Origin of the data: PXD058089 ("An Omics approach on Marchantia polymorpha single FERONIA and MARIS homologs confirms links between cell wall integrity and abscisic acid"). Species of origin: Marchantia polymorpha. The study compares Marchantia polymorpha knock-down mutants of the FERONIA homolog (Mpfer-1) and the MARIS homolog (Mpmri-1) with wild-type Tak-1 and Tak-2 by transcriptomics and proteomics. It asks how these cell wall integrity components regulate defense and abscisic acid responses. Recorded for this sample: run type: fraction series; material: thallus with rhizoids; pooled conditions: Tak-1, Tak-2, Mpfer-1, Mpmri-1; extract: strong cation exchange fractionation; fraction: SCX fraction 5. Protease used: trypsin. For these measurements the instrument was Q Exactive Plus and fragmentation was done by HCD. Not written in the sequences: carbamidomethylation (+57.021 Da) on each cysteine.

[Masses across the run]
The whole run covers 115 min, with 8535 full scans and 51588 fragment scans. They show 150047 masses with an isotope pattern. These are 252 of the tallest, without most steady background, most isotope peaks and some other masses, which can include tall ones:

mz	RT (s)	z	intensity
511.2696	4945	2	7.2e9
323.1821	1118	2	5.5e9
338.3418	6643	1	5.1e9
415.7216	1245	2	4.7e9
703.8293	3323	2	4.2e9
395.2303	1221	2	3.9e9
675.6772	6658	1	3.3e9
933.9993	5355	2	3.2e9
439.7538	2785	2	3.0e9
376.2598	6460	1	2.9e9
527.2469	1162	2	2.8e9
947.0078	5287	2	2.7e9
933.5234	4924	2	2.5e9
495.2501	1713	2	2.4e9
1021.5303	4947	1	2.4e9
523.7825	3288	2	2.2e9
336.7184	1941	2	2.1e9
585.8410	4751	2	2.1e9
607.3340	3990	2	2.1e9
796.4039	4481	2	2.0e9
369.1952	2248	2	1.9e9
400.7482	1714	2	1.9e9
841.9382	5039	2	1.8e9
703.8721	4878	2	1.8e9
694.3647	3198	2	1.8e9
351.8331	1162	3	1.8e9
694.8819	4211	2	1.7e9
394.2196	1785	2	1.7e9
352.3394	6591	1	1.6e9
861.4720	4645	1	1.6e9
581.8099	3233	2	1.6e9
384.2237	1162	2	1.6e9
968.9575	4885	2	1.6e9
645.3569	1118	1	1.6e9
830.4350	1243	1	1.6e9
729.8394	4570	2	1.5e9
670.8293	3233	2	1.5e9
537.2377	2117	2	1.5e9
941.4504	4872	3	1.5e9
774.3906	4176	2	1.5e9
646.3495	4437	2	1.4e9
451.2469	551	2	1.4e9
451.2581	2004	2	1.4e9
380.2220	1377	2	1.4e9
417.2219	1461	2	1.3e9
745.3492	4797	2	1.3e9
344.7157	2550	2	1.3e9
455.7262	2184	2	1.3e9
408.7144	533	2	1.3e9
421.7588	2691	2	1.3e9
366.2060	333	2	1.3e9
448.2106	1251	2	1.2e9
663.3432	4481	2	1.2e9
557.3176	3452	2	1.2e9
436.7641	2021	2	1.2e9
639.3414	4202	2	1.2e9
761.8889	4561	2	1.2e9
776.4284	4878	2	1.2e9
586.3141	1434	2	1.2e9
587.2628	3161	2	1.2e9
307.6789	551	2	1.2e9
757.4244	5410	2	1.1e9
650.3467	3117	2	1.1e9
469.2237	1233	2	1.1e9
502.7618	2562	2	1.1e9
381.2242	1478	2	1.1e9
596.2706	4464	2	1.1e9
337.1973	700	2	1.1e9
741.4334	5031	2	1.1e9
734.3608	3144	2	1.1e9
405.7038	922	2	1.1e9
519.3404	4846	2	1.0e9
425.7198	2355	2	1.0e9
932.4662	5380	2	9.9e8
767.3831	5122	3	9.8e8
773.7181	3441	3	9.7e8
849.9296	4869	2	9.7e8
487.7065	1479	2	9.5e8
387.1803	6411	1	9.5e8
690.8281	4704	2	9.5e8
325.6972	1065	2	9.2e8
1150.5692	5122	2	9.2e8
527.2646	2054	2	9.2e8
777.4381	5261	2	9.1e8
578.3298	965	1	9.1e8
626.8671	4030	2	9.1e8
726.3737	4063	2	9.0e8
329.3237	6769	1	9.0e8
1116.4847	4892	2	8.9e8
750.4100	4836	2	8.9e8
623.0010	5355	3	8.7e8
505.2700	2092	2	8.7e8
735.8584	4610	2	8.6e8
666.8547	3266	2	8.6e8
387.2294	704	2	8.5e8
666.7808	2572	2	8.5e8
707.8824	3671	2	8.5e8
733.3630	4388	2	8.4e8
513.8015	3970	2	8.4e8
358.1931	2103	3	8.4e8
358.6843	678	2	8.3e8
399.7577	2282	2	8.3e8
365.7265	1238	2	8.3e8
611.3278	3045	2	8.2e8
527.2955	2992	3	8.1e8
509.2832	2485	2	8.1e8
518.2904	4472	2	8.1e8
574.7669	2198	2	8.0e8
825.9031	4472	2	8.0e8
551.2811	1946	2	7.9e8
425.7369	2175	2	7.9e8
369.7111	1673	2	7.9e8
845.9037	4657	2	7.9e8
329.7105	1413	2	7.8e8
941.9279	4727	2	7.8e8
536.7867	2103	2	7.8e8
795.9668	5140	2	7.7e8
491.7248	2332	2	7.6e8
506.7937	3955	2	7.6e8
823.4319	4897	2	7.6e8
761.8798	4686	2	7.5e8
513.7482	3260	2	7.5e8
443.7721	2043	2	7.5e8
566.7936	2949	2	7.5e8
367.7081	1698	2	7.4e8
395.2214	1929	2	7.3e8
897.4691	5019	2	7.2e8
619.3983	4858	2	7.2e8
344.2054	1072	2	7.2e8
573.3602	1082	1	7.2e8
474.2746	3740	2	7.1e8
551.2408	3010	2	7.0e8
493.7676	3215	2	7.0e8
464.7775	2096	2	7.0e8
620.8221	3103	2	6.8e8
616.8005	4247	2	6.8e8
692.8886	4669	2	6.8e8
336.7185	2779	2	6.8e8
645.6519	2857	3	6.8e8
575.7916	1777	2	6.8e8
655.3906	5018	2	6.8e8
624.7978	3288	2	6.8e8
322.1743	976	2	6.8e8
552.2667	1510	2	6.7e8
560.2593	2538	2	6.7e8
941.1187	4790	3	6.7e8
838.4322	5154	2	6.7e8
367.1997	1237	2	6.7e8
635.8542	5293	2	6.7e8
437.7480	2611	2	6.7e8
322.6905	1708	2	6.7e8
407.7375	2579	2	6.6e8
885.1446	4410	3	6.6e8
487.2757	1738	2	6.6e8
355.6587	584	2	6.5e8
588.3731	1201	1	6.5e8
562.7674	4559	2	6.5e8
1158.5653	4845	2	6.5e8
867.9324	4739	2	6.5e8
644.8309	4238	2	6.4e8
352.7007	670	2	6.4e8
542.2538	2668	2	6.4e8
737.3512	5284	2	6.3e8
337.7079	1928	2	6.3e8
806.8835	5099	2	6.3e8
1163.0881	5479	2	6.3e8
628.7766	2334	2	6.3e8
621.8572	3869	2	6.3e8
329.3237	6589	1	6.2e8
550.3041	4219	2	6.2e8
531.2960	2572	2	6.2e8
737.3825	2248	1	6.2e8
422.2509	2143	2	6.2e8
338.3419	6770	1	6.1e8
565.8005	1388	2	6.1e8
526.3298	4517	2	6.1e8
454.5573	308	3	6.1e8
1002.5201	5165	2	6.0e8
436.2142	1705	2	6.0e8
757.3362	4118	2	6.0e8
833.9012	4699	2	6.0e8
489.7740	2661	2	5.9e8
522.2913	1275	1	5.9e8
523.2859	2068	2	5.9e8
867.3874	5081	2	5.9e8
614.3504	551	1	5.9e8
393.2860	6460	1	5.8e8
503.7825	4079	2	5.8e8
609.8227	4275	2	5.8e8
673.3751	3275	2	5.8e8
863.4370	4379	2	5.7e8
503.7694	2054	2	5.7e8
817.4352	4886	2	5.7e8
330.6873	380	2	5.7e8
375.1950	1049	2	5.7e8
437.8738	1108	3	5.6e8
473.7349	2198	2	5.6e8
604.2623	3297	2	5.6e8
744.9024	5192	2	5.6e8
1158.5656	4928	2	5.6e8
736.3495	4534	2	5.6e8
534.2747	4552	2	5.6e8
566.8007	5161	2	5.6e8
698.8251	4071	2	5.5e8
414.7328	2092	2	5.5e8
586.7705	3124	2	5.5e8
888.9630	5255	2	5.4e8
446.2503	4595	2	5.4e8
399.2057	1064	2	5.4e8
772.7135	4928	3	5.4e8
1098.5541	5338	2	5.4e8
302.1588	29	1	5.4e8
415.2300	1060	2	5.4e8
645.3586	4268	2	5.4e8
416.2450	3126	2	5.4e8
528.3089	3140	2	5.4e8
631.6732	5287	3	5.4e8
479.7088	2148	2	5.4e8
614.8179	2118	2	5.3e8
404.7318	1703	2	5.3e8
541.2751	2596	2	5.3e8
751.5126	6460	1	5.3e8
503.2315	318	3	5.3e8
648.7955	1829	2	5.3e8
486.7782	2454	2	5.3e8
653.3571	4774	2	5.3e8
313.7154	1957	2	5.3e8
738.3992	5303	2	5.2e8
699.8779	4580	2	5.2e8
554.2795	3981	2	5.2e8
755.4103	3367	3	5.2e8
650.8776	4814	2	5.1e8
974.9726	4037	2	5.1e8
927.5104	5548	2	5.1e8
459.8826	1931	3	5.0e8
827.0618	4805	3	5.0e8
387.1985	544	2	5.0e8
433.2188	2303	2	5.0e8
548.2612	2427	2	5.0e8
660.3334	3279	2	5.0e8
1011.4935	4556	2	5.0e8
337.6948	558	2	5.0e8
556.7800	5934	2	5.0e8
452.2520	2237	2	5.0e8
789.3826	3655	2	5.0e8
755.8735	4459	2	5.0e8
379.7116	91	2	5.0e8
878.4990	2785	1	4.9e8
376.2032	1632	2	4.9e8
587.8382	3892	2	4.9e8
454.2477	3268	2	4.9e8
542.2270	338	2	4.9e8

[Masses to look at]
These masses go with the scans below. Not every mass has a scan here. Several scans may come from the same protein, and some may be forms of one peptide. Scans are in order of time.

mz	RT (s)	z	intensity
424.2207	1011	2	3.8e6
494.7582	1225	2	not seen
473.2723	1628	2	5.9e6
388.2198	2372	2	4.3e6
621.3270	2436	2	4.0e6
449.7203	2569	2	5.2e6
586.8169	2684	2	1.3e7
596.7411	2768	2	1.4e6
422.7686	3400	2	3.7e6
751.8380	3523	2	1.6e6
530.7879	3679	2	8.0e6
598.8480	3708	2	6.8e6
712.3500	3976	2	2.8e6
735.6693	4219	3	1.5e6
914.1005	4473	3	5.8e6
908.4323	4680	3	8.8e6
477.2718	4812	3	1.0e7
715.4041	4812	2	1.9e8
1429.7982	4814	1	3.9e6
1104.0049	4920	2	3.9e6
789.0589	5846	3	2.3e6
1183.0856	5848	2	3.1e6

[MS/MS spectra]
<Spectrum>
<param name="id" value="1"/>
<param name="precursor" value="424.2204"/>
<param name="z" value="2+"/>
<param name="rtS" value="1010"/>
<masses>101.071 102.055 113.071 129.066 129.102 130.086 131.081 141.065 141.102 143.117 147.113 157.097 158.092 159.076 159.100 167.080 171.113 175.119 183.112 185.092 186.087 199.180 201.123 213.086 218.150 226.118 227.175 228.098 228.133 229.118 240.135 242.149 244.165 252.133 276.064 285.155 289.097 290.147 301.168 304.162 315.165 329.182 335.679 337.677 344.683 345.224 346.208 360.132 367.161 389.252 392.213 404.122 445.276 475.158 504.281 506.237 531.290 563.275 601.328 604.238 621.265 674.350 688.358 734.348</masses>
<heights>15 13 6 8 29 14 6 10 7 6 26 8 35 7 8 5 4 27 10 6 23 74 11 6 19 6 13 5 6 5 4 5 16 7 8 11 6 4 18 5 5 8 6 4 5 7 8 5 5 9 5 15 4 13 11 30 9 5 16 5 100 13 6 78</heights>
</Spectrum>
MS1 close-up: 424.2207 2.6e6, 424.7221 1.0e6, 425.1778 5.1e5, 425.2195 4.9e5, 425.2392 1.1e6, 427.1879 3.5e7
Ions assigned: {"y1 +K": 147.113, "y2 +A": 218.150, "y3 +Q": 346.208, "y4 +C": 506.237, "y5 +D": 621.265, "y6 +L": 734.348, "b2 +IL": 227.175, "y1-H2O": 129.102, "y1-NH3": 130.086, "y2-NH3": 201.123, "y3-NH3": 329.182, "y5-NH3": 604.238, "a2": 199.180, "int. LD": 229.118, "int. DC": 276.064, "int. CQ": 289.097, "int. CQA": 360.132, "int. DCQ": 404.122, "int. DCQA": 475.158, "immonium Q": 101.071}
First choice: ILDCQAK, 99%

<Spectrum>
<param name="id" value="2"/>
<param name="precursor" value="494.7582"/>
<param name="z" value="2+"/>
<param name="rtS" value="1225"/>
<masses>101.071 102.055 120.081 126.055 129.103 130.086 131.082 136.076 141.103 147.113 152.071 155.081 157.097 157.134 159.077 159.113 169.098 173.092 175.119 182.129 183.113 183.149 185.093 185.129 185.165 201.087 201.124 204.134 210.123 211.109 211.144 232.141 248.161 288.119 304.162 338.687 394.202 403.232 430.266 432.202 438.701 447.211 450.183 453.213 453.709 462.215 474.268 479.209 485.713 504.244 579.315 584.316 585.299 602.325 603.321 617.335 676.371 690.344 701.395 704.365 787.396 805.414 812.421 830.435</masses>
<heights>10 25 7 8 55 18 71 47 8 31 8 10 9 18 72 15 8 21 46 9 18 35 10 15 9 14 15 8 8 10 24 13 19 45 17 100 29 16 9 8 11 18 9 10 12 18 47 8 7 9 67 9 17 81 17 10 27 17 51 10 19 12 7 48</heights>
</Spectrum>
Ions assigned: {"y1 +R": 175.119, "y2 +E": 304.162, "y3 +V": 403.232, "y4 +A": 474.268, "y5 +Q": 602.325, "y6 +V": 701.395, "y7 +E": 830.435, "b2 +SA": 159.077, "b3 +E": 288.119, "y5-H2O": 584.316, "y5-NH3": 585.299, "y7-H2O": 812.421, "a2": 131.082, "immonium Q": 101.071, "immonium E": 102.055}
First choice: SAEVQAVER, 99%

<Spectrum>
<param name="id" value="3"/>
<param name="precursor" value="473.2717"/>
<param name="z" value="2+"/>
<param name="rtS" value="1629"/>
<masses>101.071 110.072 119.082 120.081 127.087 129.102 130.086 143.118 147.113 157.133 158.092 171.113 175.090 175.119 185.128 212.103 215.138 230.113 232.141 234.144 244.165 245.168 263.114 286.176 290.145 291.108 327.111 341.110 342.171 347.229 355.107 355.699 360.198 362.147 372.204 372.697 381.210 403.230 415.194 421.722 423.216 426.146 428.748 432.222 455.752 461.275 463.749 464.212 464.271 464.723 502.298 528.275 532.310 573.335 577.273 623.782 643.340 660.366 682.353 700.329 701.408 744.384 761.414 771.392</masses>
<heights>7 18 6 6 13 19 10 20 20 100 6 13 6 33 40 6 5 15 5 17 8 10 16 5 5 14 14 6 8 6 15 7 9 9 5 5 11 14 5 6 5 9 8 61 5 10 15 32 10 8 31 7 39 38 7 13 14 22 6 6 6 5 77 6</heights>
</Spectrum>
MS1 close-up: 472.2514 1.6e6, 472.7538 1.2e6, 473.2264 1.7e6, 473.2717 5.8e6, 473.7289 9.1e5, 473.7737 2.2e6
Ions assigned: {"y1 +K": 147.113, "y2 +S": 234.144, "y3 +L": 347.229, "y4 +N": 461.275, "y5 +A": 532.310, "y6 +Q": 660.366, "y7 +T": 761.414, "y7²⁺": 381.210, "b2 +AL": 185.128, "b3 +T": 286.176, "y1-H2O": 129.102, "y1-NH3": 130.086, "y6-NH3": 643.340, "y7-NH3": 744.384, "y7-H2O²⁺": 372.204, "y7-NH3²⁺": 372.697, "y8-H2O²⁺": 428.748, "a2": 157.133, "int. TQ-H2O": 212.103, "int. LT": 215.138, "int. TQ": 230.113, "int. TQAN": 415.194, "immonium Q": 101.071}
First choice: ALTQANLSK, 99%

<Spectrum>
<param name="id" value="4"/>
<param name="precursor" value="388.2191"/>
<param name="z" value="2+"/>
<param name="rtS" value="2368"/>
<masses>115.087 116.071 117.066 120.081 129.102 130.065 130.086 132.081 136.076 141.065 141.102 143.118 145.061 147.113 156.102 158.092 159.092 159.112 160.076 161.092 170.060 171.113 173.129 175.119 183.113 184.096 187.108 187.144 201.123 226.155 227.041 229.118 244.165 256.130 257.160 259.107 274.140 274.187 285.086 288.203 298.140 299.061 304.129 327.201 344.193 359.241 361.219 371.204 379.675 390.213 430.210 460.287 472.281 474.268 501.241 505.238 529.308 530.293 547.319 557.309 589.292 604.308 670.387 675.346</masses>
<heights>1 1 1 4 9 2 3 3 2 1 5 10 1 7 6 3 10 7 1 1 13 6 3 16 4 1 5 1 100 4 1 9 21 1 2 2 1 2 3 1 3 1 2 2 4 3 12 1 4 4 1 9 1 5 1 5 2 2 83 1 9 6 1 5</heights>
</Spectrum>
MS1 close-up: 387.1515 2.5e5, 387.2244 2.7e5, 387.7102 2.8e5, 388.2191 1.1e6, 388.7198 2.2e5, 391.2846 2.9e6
Ions assigned: {"y1 +R": 175.119, "y2 +V": 274.187, "y3 +S": 361.219, "y4 +V": 460.287, "y5 +S": 547.319, "b2 +DI": 229.118, "y1-NH3": 158.092, "y2-NH3": 257.160, "y3-NH3": 344.193, "y5-H2O": 529.308, "y5-NH3": 530.293, "b3-H2O": 298.140, "a2": 201.123, "int. SV-CO": 159.112, "int. SV": 187.108, "int. SVS-H2O": 256.130, "int. SVS": 274.140}
First choice: DISVSVR, 85%; alternatively anything else, 15%

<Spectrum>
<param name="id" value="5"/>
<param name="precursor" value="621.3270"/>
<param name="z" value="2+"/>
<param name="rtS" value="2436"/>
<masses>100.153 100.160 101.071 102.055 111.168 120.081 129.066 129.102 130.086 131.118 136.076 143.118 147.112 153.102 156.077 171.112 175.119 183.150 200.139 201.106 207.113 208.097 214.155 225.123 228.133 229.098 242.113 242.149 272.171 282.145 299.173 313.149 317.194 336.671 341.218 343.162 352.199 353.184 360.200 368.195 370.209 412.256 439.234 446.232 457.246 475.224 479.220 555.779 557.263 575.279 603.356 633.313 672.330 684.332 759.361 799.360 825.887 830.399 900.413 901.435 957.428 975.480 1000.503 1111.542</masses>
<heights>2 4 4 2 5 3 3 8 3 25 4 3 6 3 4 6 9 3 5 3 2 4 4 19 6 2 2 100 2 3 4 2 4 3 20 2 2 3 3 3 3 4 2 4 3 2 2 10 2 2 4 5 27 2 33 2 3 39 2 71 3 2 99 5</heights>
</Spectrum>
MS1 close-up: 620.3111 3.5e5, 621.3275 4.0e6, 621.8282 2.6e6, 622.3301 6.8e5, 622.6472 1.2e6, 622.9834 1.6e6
Ions assigned: {"y1 +R": 175.119, "y3 +AA": 317.194, "y4 +E": 446.232, "y5 +E": 575.279, "y6 +P": 672.330, "y6²⁺": 336.671, "y7 +S": 759.361, "y8 +A": 830.399, "y9 +A": 901.435, "y10 +V": 1000.503, "b2 +IQ": 242.149, "b3 +V": 341.218, "b4 +A": 412.256, "y5-H2O": 557.263, "y11-NH3": 1111.542, "y11-H2O²⁺": 555.779, "b2-NH3": 225.123, "a2": 214.155, "int. VA-CO": 143.118, "int. VA": 171.112, "int. QV-CO": 200.139, "int. QV": 228.133, "int. QVA": 299.173, "int. QVAA": 370.209, "immonium Q": 101.071, "immonium E": 102.055}
First choice: IQVAASPEEAAR, 99%

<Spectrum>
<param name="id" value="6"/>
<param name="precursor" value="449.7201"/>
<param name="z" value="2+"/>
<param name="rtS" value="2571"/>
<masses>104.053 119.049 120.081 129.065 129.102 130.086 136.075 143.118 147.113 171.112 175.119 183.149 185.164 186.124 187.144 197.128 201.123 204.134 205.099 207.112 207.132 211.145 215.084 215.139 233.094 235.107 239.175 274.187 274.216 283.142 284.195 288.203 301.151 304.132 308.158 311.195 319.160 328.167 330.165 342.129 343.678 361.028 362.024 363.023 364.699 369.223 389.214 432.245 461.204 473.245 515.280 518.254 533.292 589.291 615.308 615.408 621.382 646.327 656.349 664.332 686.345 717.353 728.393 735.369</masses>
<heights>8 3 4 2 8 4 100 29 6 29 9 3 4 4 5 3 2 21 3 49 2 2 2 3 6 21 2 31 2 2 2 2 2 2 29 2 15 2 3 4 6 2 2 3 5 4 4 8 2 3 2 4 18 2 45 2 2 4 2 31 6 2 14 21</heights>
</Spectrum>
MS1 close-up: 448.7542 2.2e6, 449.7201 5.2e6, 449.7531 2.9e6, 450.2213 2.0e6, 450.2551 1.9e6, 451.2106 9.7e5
Ions assigned: {"y1 +K": 147.113, "y2 +G": 204.134, "y3 +D": 319.160, "y4 +L": 432.245, "y5 +T": 533.292, "y6 +M": 664.332, "y7 +A": 735.369, "b2 +YA": 235.107, "y1-H2O": 129.102, "y1-NH3": 130.086, "y2-H2O": 186.124, "y3-H2O": 301.151, "y5-H2O": 515.280, "y6-H2O": 646.327, "y7-H2O": 717.353, "a2": 207.112, "int. TL-CO": 187.144, "int. TL-H2O": 197.128, "int. MT-CO": 205.099, "int. MT-H2O": 215.084, "int. TL": 215.139, "int. MT": 233.094, "int. AMT": 304.132, "int. TLD": 330.165, "int. MTLD": 461.204, "immonium M": 104.053, "immonium Y": 136.075}
First choice: YAMTLDGK, 99%
Likely also present: AVLPEDVR, 2+, precursor 449.75. Ions: b2 171.112, y1 175.119, y2 274.187, b3 284.195, y3 389.214, y4 518.254, y5 615.308, y6 728.393

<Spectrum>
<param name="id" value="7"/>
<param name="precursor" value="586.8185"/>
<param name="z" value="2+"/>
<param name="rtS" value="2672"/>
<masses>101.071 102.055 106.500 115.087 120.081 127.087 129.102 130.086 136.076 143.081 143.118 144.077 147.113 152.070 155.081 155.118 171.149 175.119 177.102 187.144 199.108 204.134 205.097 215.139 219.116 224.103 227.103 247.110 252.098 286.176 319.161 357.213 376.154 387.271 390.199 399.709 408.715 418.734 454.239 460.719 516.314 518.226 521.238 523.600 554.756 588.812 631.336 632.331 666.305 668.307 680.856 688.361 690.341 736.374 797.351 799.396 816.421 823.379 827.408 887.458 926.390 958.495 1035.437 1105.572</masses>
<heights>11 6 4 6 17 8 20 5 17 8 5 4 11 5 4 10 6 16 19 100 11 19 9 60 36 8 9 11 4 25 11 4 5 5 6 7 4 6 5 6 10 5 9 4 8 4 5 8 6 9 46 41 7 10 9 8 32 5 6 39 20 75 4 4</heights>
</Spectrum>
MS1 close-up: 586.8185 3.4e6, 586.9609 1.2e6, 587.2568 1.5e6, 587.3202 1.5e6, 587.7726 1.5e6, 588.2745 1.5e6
Ions assigned: {"y1 +R": 175.119, "y3 +IV": 387.271, "y4 +E": 516.314, "y5 +D": 631.336, "y6 +G": 688.361, "y7 +Q": 816.421, "y7²⁺": 408.715, "y8 +A": 887.458, "y9 +A": 958.495, "b2 +TL": 215.139, "b3 +A": 286.176, "b4 +A": 357.213, "y7-NH3": 799.396, "y7-H2O²⁺": 399.709, "a2": 187.144, "int. AA-CO": 115.087, "int. AA": 143.081, "immonium Q": 101.071, "immonium E": 102.055}
First choice: TLAAQGDEIVR, 99%
Likely also present: M(ox)VEEFMADGK, 2+, precursor 586.75. Ions: y1 147.113, y2 204.134, b2 247.110, y3 319.161, b3 376.154, y4 390.199, y5 521.238, y6 668.307, y7 797.351, y8 926.390

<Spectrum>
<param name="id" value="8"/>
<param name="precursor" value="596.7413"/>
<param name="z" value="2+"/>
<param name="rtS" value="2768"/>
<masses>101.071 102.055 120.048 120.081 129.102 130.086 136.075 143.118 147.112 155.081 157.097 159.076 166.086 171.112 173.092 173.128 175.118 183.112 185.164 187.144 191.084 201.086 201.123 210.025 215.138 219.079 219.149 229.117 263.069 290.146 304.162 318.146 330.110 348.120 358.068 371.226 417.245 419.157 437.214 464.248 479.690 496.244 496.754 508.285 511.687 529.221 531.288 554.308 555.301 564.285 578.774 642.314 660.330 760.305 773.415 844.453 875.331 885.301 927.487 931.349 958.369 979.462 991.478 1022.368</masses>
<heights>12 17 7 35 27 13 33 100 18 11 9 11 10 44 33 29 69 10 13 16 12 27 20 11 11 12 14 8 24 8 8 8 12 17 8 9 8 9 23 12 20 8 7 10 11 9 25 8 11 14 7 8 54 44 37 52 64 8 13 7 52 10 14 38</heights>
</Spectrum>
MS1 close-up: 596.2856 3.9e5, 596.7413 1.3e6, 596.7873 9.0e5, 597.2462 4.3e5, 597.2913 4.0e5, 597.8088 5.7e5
Ions assigned: {"y1 +R": 175.118, "y2 +D": 290.146, "y3 +F": 437.214, "y5 +YC": 760.305, "y6 +D": 875.331, "y7 +M(ox)": 1022.368, "y7²⁺": 511.687, "b2 +AV": 171.112, "b3 +M(ox)": 318.146, "y7-CH4SO": 958.369, "y7-CH4SO²⁺": 479.690, "a2": 143.118, "immonium F": 120.081, "immonium Y": 136.075}
First choice: AVM(ox)DYCFDR, 99%

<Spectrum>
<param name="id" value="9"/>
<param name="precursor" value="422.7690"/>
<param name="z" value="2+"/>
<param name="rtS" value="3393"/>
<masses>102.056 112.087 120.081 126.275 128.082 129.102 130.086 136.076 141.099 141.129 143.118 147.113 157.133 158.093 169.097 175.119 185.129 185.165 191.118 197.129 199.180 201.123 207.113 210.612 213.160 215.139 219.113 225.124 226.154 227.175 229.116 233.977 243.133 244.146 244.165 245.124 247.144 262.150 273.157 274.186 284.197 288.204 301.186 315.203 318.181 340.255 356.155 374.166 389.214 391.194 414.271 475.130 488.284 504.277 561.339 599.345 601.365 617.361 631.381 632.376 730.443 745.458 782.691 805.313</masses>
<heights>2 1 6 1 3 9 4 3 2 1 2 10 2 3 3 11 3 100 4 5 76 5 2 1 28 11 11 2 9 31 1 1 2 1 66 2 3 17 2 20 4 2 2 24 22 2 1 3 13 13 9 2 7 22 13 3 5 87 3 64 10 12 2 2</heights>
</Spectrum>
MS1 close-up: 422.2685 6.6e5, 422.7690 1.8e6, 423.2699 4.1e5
Ions assigned: {"y1 +K": 147.113, "y2 +P": 244.165, "y3 +A": 315.203, "y4 +V": 414.271, "y5 +F": 561.339, "y6 +A": 632.376, "y7 +I": 745.458, "b2 +VI": 213.160, "b3 +A": 284.197, "b6 +FVA": 601.365, "y1-H2O": 129.102, "y1-NH3": 130.086, "y2-H2O": 226.154, "a2": 185.165, "int. IA-CO": 157.133, "int. AP": 169.097, "int. IA": 185.129, "int. AF-CO": 191.118, "int. AF": 219.113, "int. FV": 247.144, "int. AFV": 318.181, "immonium F": 120.081}
First choice: VIAFVAPK, 99%

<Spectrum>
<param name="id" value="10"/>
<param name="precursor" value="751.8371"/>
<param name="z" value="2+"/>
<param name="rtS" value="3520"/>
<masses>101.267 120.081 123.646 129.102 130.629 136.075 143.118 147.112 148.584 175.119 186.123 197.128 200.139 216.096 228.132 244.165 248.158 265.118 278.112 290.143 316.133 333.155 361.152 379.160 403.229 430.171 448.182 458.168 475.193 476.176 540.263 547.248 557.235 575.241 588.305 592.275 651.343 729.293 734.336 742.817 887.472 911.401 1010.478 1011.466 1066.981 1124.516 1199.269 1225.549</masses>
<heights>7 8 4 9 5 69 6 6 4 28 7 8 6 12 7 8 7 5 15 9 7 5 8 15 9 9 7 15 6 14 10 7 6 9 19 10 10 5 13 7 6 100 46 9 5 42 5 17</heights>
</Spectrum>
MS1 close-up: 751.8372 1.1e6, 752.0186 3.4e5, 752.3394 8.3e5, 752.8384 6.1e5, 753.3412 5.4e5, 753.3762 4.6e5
Ions assigned: {"y1 +R": 175.119, "y2 +D": 290.143, "y3 +L": 403.229, "y5 +NA": 588.305, "y7 +CY": 911.401, "y8 +V": 1010.478, "y9 +N": 1124.516, "y10 +T": 1225.549, "b3 +GGY": 278.112, "b4 +T": 379.160, "b6 +NV": 592.275, "y6-NH3": 734.336, "b4-H2O": 361.152, "b5-H2O": 475.193, "b5-NH3": 476.176, "b6-NH3": 575.241, "int. TN": 216.096, "int. YT": 265.118, "immonium Y": 136.075}
First choice: GGYTNVCYNALDR, 99%

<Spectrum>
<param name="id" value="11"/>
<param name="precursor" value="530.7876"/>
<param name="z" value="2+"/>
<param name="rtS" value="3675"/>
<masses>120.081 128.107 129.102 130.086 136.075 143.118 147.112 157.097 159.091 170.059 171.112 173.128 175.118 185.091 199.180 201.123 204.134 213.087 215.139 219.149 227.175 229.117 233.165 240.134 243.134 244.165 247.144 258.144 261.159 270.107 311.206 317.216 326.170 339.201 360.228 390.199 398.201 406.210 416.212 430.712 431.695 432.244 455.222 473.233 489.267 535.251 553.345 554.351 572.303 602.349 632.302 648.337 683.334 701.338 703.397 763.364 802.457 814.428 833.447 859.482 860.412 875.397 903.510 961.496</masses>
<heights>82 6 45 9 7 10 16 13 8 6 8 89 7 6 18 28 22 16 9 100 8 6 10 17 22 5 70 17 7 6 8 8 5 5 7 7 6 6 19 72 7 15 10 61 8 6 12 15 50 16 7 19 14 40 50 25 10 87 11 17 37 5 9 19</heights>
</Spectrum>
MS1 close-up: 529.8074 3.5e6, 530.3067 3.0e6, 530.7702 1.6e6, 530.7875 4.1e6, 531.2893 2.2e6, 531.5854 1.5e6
Ions assigned: {"y1 +K": 147.112, "y2 +G": 204.134, "y4 +PD": 416.212, "y5 +G": 473.233, "y6 +V": 572.303, "y7 +E": 701.338, "y8 +L": 814.428, "y9 +F": 961.496, "b2 +VF": 247.144, "b3 +L": 360.228, "b4 +E": 489.267, "y1-H2O": 129.102, "y1-NH3": 130.086, "y4-H2O": 398.201, "y5-H2O": 455.222, "y7-H2O": 683.334, "a2": 219.149, "int. VG": 157.097, "int. PD-CO": 185.091, "int. EV-CO": 201.123, "int. PD": 213.087, "int. LE-CO": 215.139, "int. EV": 229.117, "int. FL-CO": 233.165, "int. LE": 243.134, "int. FL": 261.159, "int. GPD": 270.107, "int. FLE": 390.199, "immonium F": 120.081}
First choice: VFLEVGPDGK, 99%

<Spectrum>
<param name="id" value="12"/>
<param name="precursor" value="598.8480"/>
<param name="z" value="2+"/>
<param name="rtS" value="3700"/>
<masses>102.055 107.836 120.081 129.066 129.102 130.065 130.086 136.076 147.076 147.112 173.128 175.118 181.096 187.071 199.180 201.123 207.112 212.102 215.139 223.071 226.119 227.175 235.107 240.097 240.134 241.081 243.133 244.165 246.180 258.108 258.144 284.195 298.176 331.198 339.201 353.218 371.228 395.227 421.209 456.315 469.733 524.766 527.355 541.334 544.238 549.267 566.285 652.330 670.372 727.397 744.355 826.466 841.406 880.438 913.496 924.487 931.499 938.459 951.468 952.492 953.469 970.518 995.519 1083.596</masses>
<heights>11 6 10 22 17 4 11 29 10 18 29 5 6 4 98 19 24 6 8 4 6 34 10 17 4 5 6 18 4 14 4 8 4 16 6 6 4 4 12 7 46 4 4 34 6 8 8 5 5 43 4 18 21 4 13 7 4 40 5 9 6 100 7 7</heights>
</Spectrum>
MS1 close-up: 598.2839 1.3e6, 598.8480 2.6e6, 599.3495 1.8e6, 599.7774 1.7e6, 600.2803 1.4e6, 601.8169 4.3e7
Ions assigned: {"y1 +K": 147.112, "y2 +P": 244.165, "y3 +S": 331.198, "y5 +PI": 541.334, "y6 +E": 670.372, "y7 +G": 727.397, "y8 +V": 826.466, "y9 +S": 913.496, "y10 +G": 970.518, "y11 +L": 1083.596, "b2 +LL": 227.175, "b3 +G": 284.195, "b4 +S": 371.228, "y1-H2O": 129.102, "y1-NH3": 130.086, "b4-H2O": 353.218, "a2": 199.180, "int. GE": 187.071, "int. LGS-H2O": 240.134, "int. LGS": 258.144, "int. PIS": 298.176, "int. PISP": 395.227, "immonium E": 102.055}
First choice: LLGSVGEPISPK, 99%
Likely also present: SLASYM(ox)APLVK, 2+, precursor 598.32. Ions: b2 201.123, y2 246.180, y4 456.315, y5 527.355, y8 924.487, y9 995.519

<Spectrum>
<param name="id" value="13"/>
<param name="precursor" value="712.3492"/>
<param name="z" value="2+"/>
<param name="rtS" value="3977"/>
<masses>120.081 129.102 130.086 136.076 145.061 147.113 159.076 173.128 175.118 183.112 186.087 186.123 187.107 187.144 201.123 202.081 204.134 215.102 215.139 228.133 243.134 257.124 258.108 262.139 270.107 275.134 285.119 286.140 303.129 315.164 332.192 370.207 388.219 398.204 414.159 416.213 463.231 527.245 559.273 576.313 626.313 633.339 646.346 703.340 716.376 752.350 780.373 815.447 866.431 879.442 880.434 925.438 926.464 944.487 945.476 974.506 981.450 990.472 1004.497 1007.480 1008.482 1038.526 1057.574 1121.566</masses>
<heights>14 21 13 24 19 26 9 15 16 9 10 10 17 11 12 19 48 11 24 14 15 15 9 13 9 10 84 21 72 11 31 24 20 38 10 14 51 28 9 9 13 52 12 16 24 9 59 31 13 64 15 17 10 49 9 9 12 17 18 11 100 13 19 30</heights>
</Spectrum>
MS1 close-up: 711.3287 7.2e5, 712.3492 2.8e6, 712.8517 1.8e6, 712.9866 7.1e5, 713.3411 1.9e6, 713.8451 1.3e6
Ions assigned: {"y1 +K": 147.113, "y2 +G": 204.134, "y3 +Q": 332.192, "y4 +M": 463.231, "y5 +L": 576.313, "y6 +G": 633.339, "y7 +M(ox)": 780.373, "y8 +V": 879.442, "y9 +E": 1008.482, "y10 +I": 1121.566, "b2 +SG": 145.061, "b3 +G": 202.081, "b4 +T": 303.129, "b5 +I": 416.213, "y1-H2O": 129.102, "y1-NH3": 130.086, "y2-H2O": 186.123, "y2-NH3": 187.107, "y3-NH3": 315.164, "y7-CH4SO": 716.376, "y8-CH4SO": 815.447, "y9-CH4SO": 944.487, "y9-H2O": 990.472, "y10-CH4SO": 1057.574, "b4-H2O": 285.119, "b5-H2O": 398.204, "b6-H2O": 527.245, "b7-H2O": 626.313, "a4": 275.134, "a5": 388.219, "precursor-H2O²⁺": 703.340, "int. GT": 159.076, "int. QG": 186.087, "int. TI-CO": 187.144, "int. TI": 215.139, "int. IE": 243.134}
First choice: SGGTIEVM(ox)GLMQGK, 99%

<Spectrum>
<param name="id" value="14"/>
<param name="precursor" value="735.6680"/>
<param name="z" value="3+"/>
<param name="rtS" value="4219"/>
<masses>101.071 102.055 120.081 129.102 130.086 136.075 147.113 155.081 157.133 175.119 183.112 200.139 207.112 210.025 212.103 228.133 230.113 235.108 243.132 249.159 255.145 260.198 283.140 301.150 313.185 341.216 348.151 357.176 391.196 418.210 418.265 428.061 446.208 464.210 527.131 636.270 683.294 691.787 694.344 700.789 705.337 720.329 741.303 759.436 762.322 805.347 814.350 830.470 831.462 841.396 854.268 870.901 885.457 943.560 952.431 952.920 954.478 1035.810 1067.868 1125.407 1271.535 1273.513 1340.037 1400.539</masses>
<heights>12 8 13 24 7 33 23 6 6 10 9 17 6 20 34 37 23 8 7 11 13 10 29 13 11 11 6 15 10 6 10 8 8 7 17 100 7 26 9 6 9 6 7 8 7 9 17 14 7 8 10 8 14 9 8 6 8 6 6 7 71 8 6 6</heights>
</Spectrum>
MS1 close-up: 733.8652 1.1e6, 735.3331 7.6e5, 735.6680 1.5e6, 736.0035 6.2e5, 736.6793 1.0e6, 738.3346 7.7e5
Ions assigned: {"y1 +K": 147.113, "y2 +L": 260.198, "y4 +SA": 418.265, "y7 +GDD": 705.337, "y12": 1271.535, "y12²⁺": 636.270, "y13²⁺ +E": 700.789, "y15²⁺ +NL": 814.350, "y16²⁺ +L": 870.901, "y17²⁺ +Y": 952.431, "b3 +GAT": 230.113, "b4 +A": 301.150, "b5 +Y": 464.210, "y1-H2O": 129.102, "y1-NH3": 130.086, "y13-H2O²⁺": 691.787, "y15-H2O²⁺": 805.347, "b3-H2O": 212.103, "b4-H2O": 283.140, "b5-H2O": 446.208, "a2": 101.071, "int. PG": 155.081, "int. LN-CO": 200.139, "int. AY-CO": 207.112, "int. LN": 228.133, "int. AY": 235.108, "int. LE": 243.132, "int. LNL": 341.216, "int. NLE": 357.176, "int. YLN": 391.196, "immonium E": 102.055, "immonium Y": 136.075}
First choice: GATAYLNLEPGDCHGDDSALK isolated at M+1, 99%

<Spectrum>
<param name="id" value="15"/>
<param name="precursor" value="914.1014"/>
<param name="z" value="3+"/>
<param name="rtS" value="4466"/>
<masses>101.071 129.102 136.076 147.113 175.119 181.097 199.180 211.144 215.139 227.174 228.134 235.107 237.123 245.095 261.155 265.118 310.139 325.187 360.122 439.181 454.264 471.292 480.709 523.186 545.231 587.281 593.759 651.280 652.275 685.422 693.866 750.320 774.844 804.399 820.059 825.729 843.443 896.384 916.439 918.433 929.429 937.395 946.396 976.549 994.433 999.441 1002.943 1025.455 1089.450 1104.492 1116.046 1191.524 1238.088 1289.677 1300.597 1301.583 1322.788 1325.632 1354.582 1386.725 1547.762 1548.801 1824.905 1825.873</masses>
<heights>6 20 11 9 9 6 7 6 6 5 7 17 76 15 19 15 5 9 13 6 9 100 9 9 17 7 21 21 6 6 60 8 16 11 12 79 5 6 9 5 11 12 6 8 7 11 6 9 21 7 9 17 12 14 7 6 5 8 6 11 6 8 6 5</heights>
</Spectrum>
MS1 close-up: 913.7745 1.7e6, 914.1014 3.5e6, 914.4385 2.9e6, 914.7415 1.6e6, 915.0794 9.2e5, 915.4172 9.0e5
Ions assigned: {"y1 +K": 147.113, "y2 +N": 261.155, "y4 +PL": 471.292, "y6 +TI": 685.422, "y8 +YQ": 976.549, "y11 +PSE": 1289.677, "y12 +P": 1386.725, "y12²⁺": 693.866, "y16": 1824.905, "y19²⁺ +DYK": 1116.046, "y21²⁺ +PM(ox)": 1238.088, "y21³⁺": 825.729, "b2 +TY": 265.118, "y1-H2O": 129.102, "y4-NH3": 454.264, "b8-H2O": 994.433, "a2": 237.123, "int. IP": 211.144, "int. TI": 215.139, "int. LN": 228.134, "int. PM(ox)": 245.095, "int. PPD": 310.139, "int. PLN": 325.187, "int. PM(ox)D": 360.122, "int. PPDE": 439.181, "int. YPM(ox)D": 523.186, "int. PM(ox)DYK": 651.280, "immonium Q": 101.071, "immonium Y": 136.076}
First choice: TYPM(ox)DYKPPDEPPSEYQTIPLNK isolated at M+1, 85%; alternatively anything else, 15%

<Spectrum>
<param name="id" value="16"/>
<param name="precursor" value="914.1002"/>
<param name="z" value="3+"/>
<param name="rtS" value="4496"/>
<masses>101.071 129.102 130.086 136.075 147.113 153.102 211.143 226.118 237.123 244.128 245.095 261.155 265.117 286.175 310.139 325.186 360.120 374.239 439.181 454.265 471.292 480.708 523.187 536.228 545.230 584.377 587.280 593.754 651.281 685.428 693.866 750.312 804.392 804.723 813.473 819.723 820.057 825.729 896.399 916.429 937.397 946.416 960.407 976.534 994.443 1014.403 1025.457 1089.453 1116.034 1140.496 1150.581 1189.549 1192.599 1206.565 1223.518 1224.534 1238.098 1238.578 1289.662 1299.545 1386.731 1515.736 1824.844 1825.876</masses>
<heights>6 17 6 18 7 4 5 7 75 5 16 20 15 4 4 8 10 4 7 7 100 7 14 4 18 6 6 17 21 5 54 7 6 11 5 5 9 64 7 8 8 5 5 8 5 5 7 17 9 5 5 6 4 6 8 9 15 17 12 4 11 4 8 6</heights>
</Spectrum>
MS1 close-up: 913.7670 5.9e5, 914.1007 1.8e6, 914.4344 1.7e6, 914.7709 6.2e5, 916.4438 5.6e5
Ions assigned: {"y1 +K": 147.113, "y2 +N": 261.155, "y3 +L": 374.239, "y4 +P": 471.292, "y5 +I": 584.377, "y6 +T": 685.428, "y7 +Q": 813.473, "y8 +Y": 976.534, "y10 +SE": 1192.599, "y11 +P": 1289.662, "y12 +P": 1386.731, "y12²⁺": 693.866, "y19²⁺": 1116.034, "y20²⁺ +M(ox)": 1189.549, "y21²⁺ +P": 1238.098, "y21³⁺": 825.729, "b2 +TY": 265.117, "b10": 1224.534, "y1-H2O": 129.102, "y1-NH3": 130.086, "y2-NH3": 244.128, "y4-NH3": 454.265, "b8-H2O": 994.443, "a2": 237.123, "int. IP": 211.143, "int. PM(ox)": 245.095, "int. PPD": 310.139, "int. PLN": 325.186, "int. PM(ox)D": 360.120, "int. PPDE": 439.181, "int. YPM(ox)D": 523.187, "int. PM(ox)DYK": 651.281, "immonium Q": 101.071, "immonium Y": 136.075}
First choice: TYPM(ox)DYKPPDEPPSEYQTIPLNK isolated at M+1, 95%

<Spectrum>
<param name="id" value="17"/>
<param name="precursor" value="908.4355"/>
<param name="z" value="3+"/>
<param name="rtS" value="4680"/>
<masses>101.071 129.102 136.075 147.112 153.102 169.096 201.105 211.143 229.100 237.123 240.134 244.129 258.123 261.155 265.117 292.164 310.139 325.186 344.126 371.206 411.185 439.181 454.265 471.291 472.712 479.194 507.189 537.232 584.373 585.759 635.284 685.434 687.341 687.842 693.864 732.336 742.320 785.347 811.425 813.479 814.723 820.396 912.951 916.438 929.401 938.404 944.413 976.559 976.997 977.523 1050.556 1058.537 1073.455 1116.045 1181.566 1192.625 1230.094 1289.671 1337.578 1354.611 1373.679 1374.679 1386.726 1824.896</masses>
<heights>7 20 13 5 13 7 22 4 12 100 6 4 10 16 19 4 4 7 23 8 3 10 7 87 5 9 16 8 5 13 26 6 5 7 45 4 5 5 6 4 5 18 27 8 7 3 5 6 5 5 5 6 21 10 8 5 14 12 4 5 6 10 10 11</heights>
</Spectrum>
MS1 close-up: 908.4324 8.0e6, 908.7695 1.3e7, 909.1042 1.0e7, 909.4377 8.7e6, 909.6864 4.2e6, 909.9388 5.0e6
Ions assigned: {"y1 +K": 147.112, "y2 +N": 261.155, "y4 +PL": 471.291, "y5 +I": 584.373, "y7 +QT": 813.479, "y10 +SEY": 1192.625, "y11 +P": 1289.671, "y12 +P": 1386.726, "y12²⁺": 693.864, "y16": 1824.896, "y16²⁺": 912.951, "y17²⁺ +K": 976.997, "y18²⁺ +Y": 1058.537, "y19²⁺ +D": 1116.045, "y20²⁺ +M": 1181.566, "y21²⁺ +P": 1230.094, "y21³⁺": 820.396, "b2 +TY": 265.117, "b11": 1337.578, "y1-H2O": 129.102, "y2-NH3": 244.129, "y4-NH3": 454.265, "a2": 237.123, "int. PM-CO": 201.105, "int. IP": 211.143, "int. PM": 229.100, "int. YK": 292.164, "int. PPD": 310.139, "int. PLN": 325.186, "int. PMD": 344.126, "int. EPPS": 411.185, "int. PPDE": 439.181, "int. YPMD": 507.189, "int. PMDYK": 635.284, "int. PMDYKP": 732.336, "immonium Q": 101.071, "immonium Y": 136.075}
First choice: TYPMDYKPPDEPPSEYQTIPLNK, 99%

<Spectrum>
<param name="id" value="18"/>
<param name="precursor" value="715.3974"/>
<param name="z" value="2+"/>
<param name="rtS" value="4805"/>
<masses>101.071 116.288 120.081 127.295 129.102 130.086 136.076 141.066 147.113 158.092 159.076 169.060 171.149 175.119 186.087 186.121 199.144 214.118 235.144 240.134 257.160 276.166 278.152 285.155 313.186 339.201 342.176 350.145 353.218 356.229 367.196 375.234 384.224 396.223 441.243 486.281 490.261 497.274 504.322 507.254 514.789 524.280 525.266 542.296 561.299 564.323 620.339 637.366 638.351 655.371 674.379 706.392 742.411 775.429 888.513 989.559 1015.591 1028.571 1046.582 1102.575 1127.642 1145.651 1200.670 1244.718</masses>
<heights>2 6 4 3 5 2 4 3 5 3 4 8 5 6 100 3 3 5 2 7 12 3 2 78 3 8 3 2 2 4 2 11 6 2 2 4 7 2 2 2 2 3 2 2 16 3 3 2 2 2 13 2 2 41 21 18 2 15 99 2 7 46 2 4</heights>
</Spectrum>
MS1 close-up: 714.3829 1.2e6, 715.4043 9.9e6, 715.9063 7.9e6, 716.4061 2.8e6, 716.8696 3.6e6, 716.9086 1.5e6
Ions assigned: {"y1 +R": 175.119, "y2 +T": 276.166, "y3 +V": 375.234, "y4 +D": 490.261, "y5 +A": 561.299, "y6 +L": 674.379, "y7 +T": 775.429, "y8 +L": 888.513, "y9 +T": 989.559, "y10 +G": 1046.582, "y11 +V": 1145.651, "y12 +V": 1244.718, "b2 +AN": 186.087, "b3 +V": 285.155, "b4 +V": 384.224, "b5 +G": 441.243, "b6 +T": 542.296, "b7 +L": 655.371, "y9-H2O²⁺": 486.281, "y10-H2O": 1028.571, "y10-H2O²⁺": 514.789, "y11-H2O": 1127.642, "y11-H2O²⁺": 564.323, "b2-NH3": 169.060, "b4-NH3": 367.196, "b6-H2O": 524.280, "b6-NH3": 525.266, "b7-H2O": 637.366, "b7-NH3": 638.351, "a2": 158.092, "a3": 257.160, "a4": 356.229, "precursor-H2O²⁺": 706.392, "int. GT-H2O": 141.066, "int. GT": 159.076, "int. VV-CO": 171.149, "int. VV": 199.144, "int. NV": 214.118, "int. NVV": 313.186}
First choice: ANVVGTLTLADVTR, 90%

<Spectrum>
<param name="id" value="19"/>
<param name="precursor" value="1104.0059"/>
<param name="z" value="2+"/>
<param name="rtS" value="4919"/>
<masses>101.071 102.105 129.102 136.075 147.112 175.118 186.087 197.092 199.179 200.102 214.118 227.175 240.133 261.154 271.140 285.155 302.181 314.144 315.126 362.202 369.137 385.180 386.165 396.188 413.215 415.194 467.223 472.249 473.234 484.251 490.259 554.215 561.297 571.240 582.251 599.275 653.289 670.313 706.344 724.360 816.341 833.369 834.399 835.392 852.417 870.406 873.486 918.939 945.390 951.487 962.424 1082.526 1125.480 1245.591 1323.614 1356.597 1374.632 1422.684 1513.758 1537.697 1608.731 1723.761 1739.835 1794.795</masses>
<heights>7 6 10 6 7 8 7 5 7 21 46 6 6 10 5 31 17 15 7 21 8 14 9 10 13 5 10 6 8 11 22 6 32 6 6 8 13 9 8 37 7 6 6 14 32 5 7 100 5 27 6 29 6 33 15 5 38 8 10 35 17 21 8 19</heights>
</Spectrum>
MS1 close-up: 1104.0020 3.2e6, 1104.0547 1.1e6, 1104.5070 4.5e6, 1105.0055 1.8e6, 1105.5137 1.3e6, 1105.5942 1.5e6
Ions assigned: {"y1 +K": 147.112, "y2 +N": 261.154, "y3 +T": 362.202, "y4 +Q": 490.259, "y5 +A": 561.297, "y6 +Y": 724.360, "y7 +Q": 852.417, "y8 +V": 951.487, "y9 +M": 1082.526, "y10 +Y": 1245.591, "y11 +E": 1374.632, "y12 +Y": 1537.697, "y13 +A": 1608.731, "y14 +D": 1723.761, "y15 +A": 1794.795, "b2 +VN": 214.118, "b3 +A": 285.155, "b4 +Q": 413.215, "b5 +A": 484.251, "b6 +D": 599.275, "b7 +A": 670.313, "b8 +Y": 833.369, "b9 +E": 962.424, "b10 +Y": 1125.480, "y1-H2O": 129.102, "y4-H2O": 472.249, "y4-NH3": 473.234, "y6-H2O": 706.344, "y7-NH3": 835.392, "b2-NH3": 197.092, "b4-NH3": 396.188, "b5-NH3": 467.223, "b6-NH3": 582.251, "b7-NH3": 653.289, "b9-NH3": 945.390, "int. NA": 186.087, "int. AQ": 200.102, "int. AQA": 271.140, "int. NAQ": 314.144, "int. QAD": 315.126, "int. NAQA": 385.180, "int. AQAD": 386.165, "int. AQTN": 415.194, "immonium Q": 101.071, "immonium Y": 136.075}
First choice: VNAQADAYEYMVQYAQTNK, 99%

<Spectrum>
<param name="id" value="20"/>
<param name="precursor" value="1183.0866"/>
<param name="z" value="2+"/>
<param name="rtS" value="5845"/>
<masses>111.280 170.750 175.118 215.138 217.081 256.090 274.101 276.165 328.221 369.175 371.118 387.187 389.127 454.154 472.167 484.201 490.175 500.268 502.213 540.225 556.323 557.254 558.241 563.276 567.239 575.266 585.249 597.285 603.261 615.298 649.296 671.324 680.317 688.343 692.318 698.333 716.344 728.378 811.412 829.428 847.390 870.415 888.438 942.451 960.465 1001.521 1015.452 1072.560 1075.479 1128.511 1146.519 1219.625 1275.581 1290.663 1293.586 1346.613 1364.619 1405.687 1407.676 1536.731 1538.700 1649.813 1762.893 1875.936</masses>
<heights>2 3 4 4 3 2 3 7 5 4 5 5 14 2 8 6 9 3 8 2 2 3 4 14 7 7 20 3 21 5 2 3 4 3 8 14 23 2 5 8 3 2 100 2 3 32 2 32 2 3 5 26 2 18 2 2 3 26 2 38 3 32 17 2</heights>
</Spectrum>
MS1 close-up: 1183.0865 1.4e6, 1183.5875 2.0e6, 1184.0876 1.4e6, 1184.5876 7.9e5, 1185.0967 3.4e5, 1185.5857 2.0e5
Ions assigned: {"y1 +R": 175.118, "y2 +T": 276.165, "y5 +GTE": 563.276, "y6 +E": 692.318, "y8 +PV": 888.438, "y9 +L": 1001.521, "y10 +A": 1072.560, "y11 +F": 1219.625, "y12 +A": 1290.663, "y13 +D": 1405.687, "y14 +M": 1536.731, "y15 +I": 1649.813, "y16 +I": 1762.893, "b2 +TD": 217.081, "b3 +G": 274.101, "b4 +D": 389.127, "b5 +T": 490.175, "b6 +I": 603.261, "b7 +I": 716.344, "b8 +I": 829.428, "b9 +M": 960.465, "b11 +DA": 1146.519, "b12 +F": 1293.586, "b3-H2O": 256.090, "b4-H2O": 371.118, "b5-H2O": 472.167, "b6-H2O": 585.249, "b7-H2O": 698.333, "b8-H2O": 811.412, "b9-H2O": 942.451, "b11-H2O": 1128.511, "b12-H2O": 1275.581, "b13-H2O": 1346.613, "a6": 575.266, "a7": 688.343, "int. TI": 215.138, "int. TII": 328.221, "int. GDTI": 387.187}
First choice: TDGDTIIIMDAFALPVEGTETR, 99%

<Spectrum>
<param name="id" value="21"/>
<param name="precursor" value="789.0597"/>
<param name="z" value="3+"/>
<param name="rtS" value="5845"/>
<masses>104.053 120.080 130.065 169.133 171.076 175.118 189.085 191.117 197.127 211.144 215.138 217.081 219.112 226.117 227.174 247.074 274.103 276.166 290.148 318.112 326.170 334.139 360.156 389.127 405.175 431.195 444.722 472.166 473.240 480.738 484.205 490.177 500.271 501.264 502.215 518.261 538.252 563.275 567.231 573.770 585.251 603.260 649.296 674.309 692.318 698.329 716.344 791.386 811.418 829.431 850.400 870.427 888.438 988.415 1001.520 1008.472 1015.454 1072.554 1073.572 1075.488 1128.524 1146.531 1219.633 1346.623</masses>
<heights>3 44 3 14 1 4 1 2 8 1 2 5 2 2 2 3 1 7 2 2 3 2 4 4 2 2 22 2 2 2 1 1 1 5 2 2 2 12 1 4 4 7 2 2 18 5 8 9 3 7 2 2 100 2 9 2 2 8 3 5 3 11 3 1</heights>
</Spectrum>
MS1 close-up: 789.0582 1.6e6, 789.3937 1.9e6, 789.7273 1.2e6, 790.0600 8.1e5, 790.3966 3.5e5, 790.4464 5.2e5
The same neutral mass as scan 20, in a different charge state and at about the same time. Recurring here: that scan's y1, y2, y5, y6, y8, y9, y10 and y11.
Ions assigned: {"y1 +R": 175.118, "y2 +T": 276.166, "y5 +GTE": 563.275, "y6 +E": 692.318, "y7 +V": 791.386, "y8 +P": 888.438, "y8²⁺": 444.722, "y9 +L": 1001.520, "y9²⁺": 501.264, "y10 +A": 1072.554, "y11 +F": 1219.633, "b2 +TD": 217.081, "b3 +G": 274.103, "b4 +D": 389.127, "b5 +T": 490.177, "b6 +I": 603.260, "b7 +I": 716.344, "b8 +I": 829.431, "b10 +MD": 1075.488, "b11 +A": 1146.531, "y6-H2O": 674.309, "y8-H2O": 870.427, "b5-H2O": 472.166, "b6-H2O": 585.251, "b7-H2O": 698.329, "b8-H2O": 811.418, "b11-H2O": 1128.524, "b13-H2O": 1346.623, "a2": 189.085, "int. PV-CO": 169.133, "int. AF-CO": 191.117, "int. PV": 197.127, "int. LP": 211.144, "int. TI": 215.138, "int. AF": 219.112, "int. II": 227.174, "int. MD": 247.074, "int. AFA": 290.148, "int. MDA": 318.112, "int. PVE": 326.170, "int. DAF": 334.139, "int. IMD": 360.156, "int. DAFA": 405.175, "int. IMDA": 431.195, "int. IIMD": 473.240, "immonium M": 104.053, "immonium F": 120.080}
First choice: TDGDTIIIMDAFALPVEGTETR, 99%

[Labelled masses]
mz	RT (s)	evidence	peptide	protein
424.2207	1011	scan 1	ILDCQAK	Acetyl-coenzyme A synthetase (A0A176VK83)
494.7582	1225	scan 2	SAEVQAVER	5-amino-6-(5-phosphoribosylamino)uracil reductase (A0A176W314)
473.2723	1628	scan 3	ALTQANLSK	5-amino-6-(5-phosphoribosylamino)uracil reductase (A0A176W314)
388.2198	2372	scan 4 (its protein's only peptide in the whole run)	DISVSVR	Uncharacterized protein (A0AAF6BG00) (rests on one peptide)
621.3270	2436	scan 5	IQVAASPEEAAR	5-amino-6-(5-phosphoribosylamino)uracil reductase (A0A176W314)
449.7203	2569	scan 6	YAMTLDGK	5-amino-6-(5-phosphoribosylamino)uracil reductase (A0A176W314)
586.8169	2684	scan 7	TLAAQGDEIVR	Acetyl-coenzyme A synthetase (A0A176VK83)
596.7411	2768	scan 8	AVM(ox)DYCFDR	5-amino-6-(5-phosphoribosylamino)uracil reductase (A0A176W314)
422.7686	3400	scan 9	VIAFVAPK	5-amino-6-(5-phosphoribosylamino)uracil reductase (A0A176W314)
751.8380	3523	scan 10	GGYTNVCYNALDR	Acetyl-coenzyme A synthetase (A0A176VK83)
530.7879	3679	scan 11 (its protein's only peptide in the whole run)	VFLEVGPDGK	Uncharacterized protein (A0AAF6AZ95) (rests on one peptide)
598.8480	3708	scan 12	LLGSVGEPISPK	Acetyl-coenzyme A synthetase (A0A176VK83)
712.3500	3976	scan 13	SGGTIEVM(ox)GLMQGK	MPN domain-containing protein (A0A176W5B3)
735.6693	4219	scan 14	GATAYLNLEPGDCHGDDSALK isolated at M+1	5-amino-6-(5-phosphoribosylamino)uracil reductase (A0A176W314)
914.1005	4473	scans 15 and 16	TYPM(ox)DYKPPDEPPSEYQTIPLNK isolated at M+1	MPN domain-containing protein (A0A176W5B3)
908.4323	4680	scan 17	TYPMDYKPPDEPPSEYQTIPLNK	MPN domain-containing protein (A0A176W5B3)
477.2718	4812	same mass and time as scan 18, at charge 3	ANVVGTLTLADVTR	UDP-glucose 4,6-dehydratase (A0A176W4M3)
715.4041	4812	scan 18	ANVVGTLTLADVTR	UDP-glucose 4,6-dehydratase (A0A176W4M3)
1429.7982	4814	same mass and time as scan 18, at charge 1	ANVVGTLTLADVTR	UDP-glucose 4,6-dehydratase (A0A176W4M3)
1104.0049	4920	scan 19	VNAQADAYEYMVQYAQTNK	MPN domain-containing protein (A0A176W5B3)
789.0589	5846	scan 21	TDGDTIIIMDAFALPVEGTETR	MPN domain-containing protein (A0A176W5B3)
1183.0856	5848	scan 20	TDGDTIIIMDAFALPVEGTETR	MPN domain-containing protein (A0A176W5B3)

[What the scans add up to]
- Scans 1, 7, 10 and 12: 4 peptides of Acetyl-coenzyme A synthetase (AXG93_868s1380, A0A176VK83). These scans cover residues 117-129, 221-227, 416-426 and 435-446 of its 698 residues.
- Scans 2, 3, 5, 6, 8, 9 and 14: 7 peptides of 5-amino-6-(5-phosphoribosylamino)uracil reductase (AXG93_1774s1330, A0A176W314). These scans cover residues 70-78, 85-114, 183-190, 302-310, 332-339 and 473-484 of its 589 residues.
- Scans 13, 15, 16, 17, 19, 20 and 21: 4 peptides of MPN domain-containing protein (AXG93_2515s1370, A0A176W5B3). These scans cover residues 78-132 and 213-235 of its 381 residues.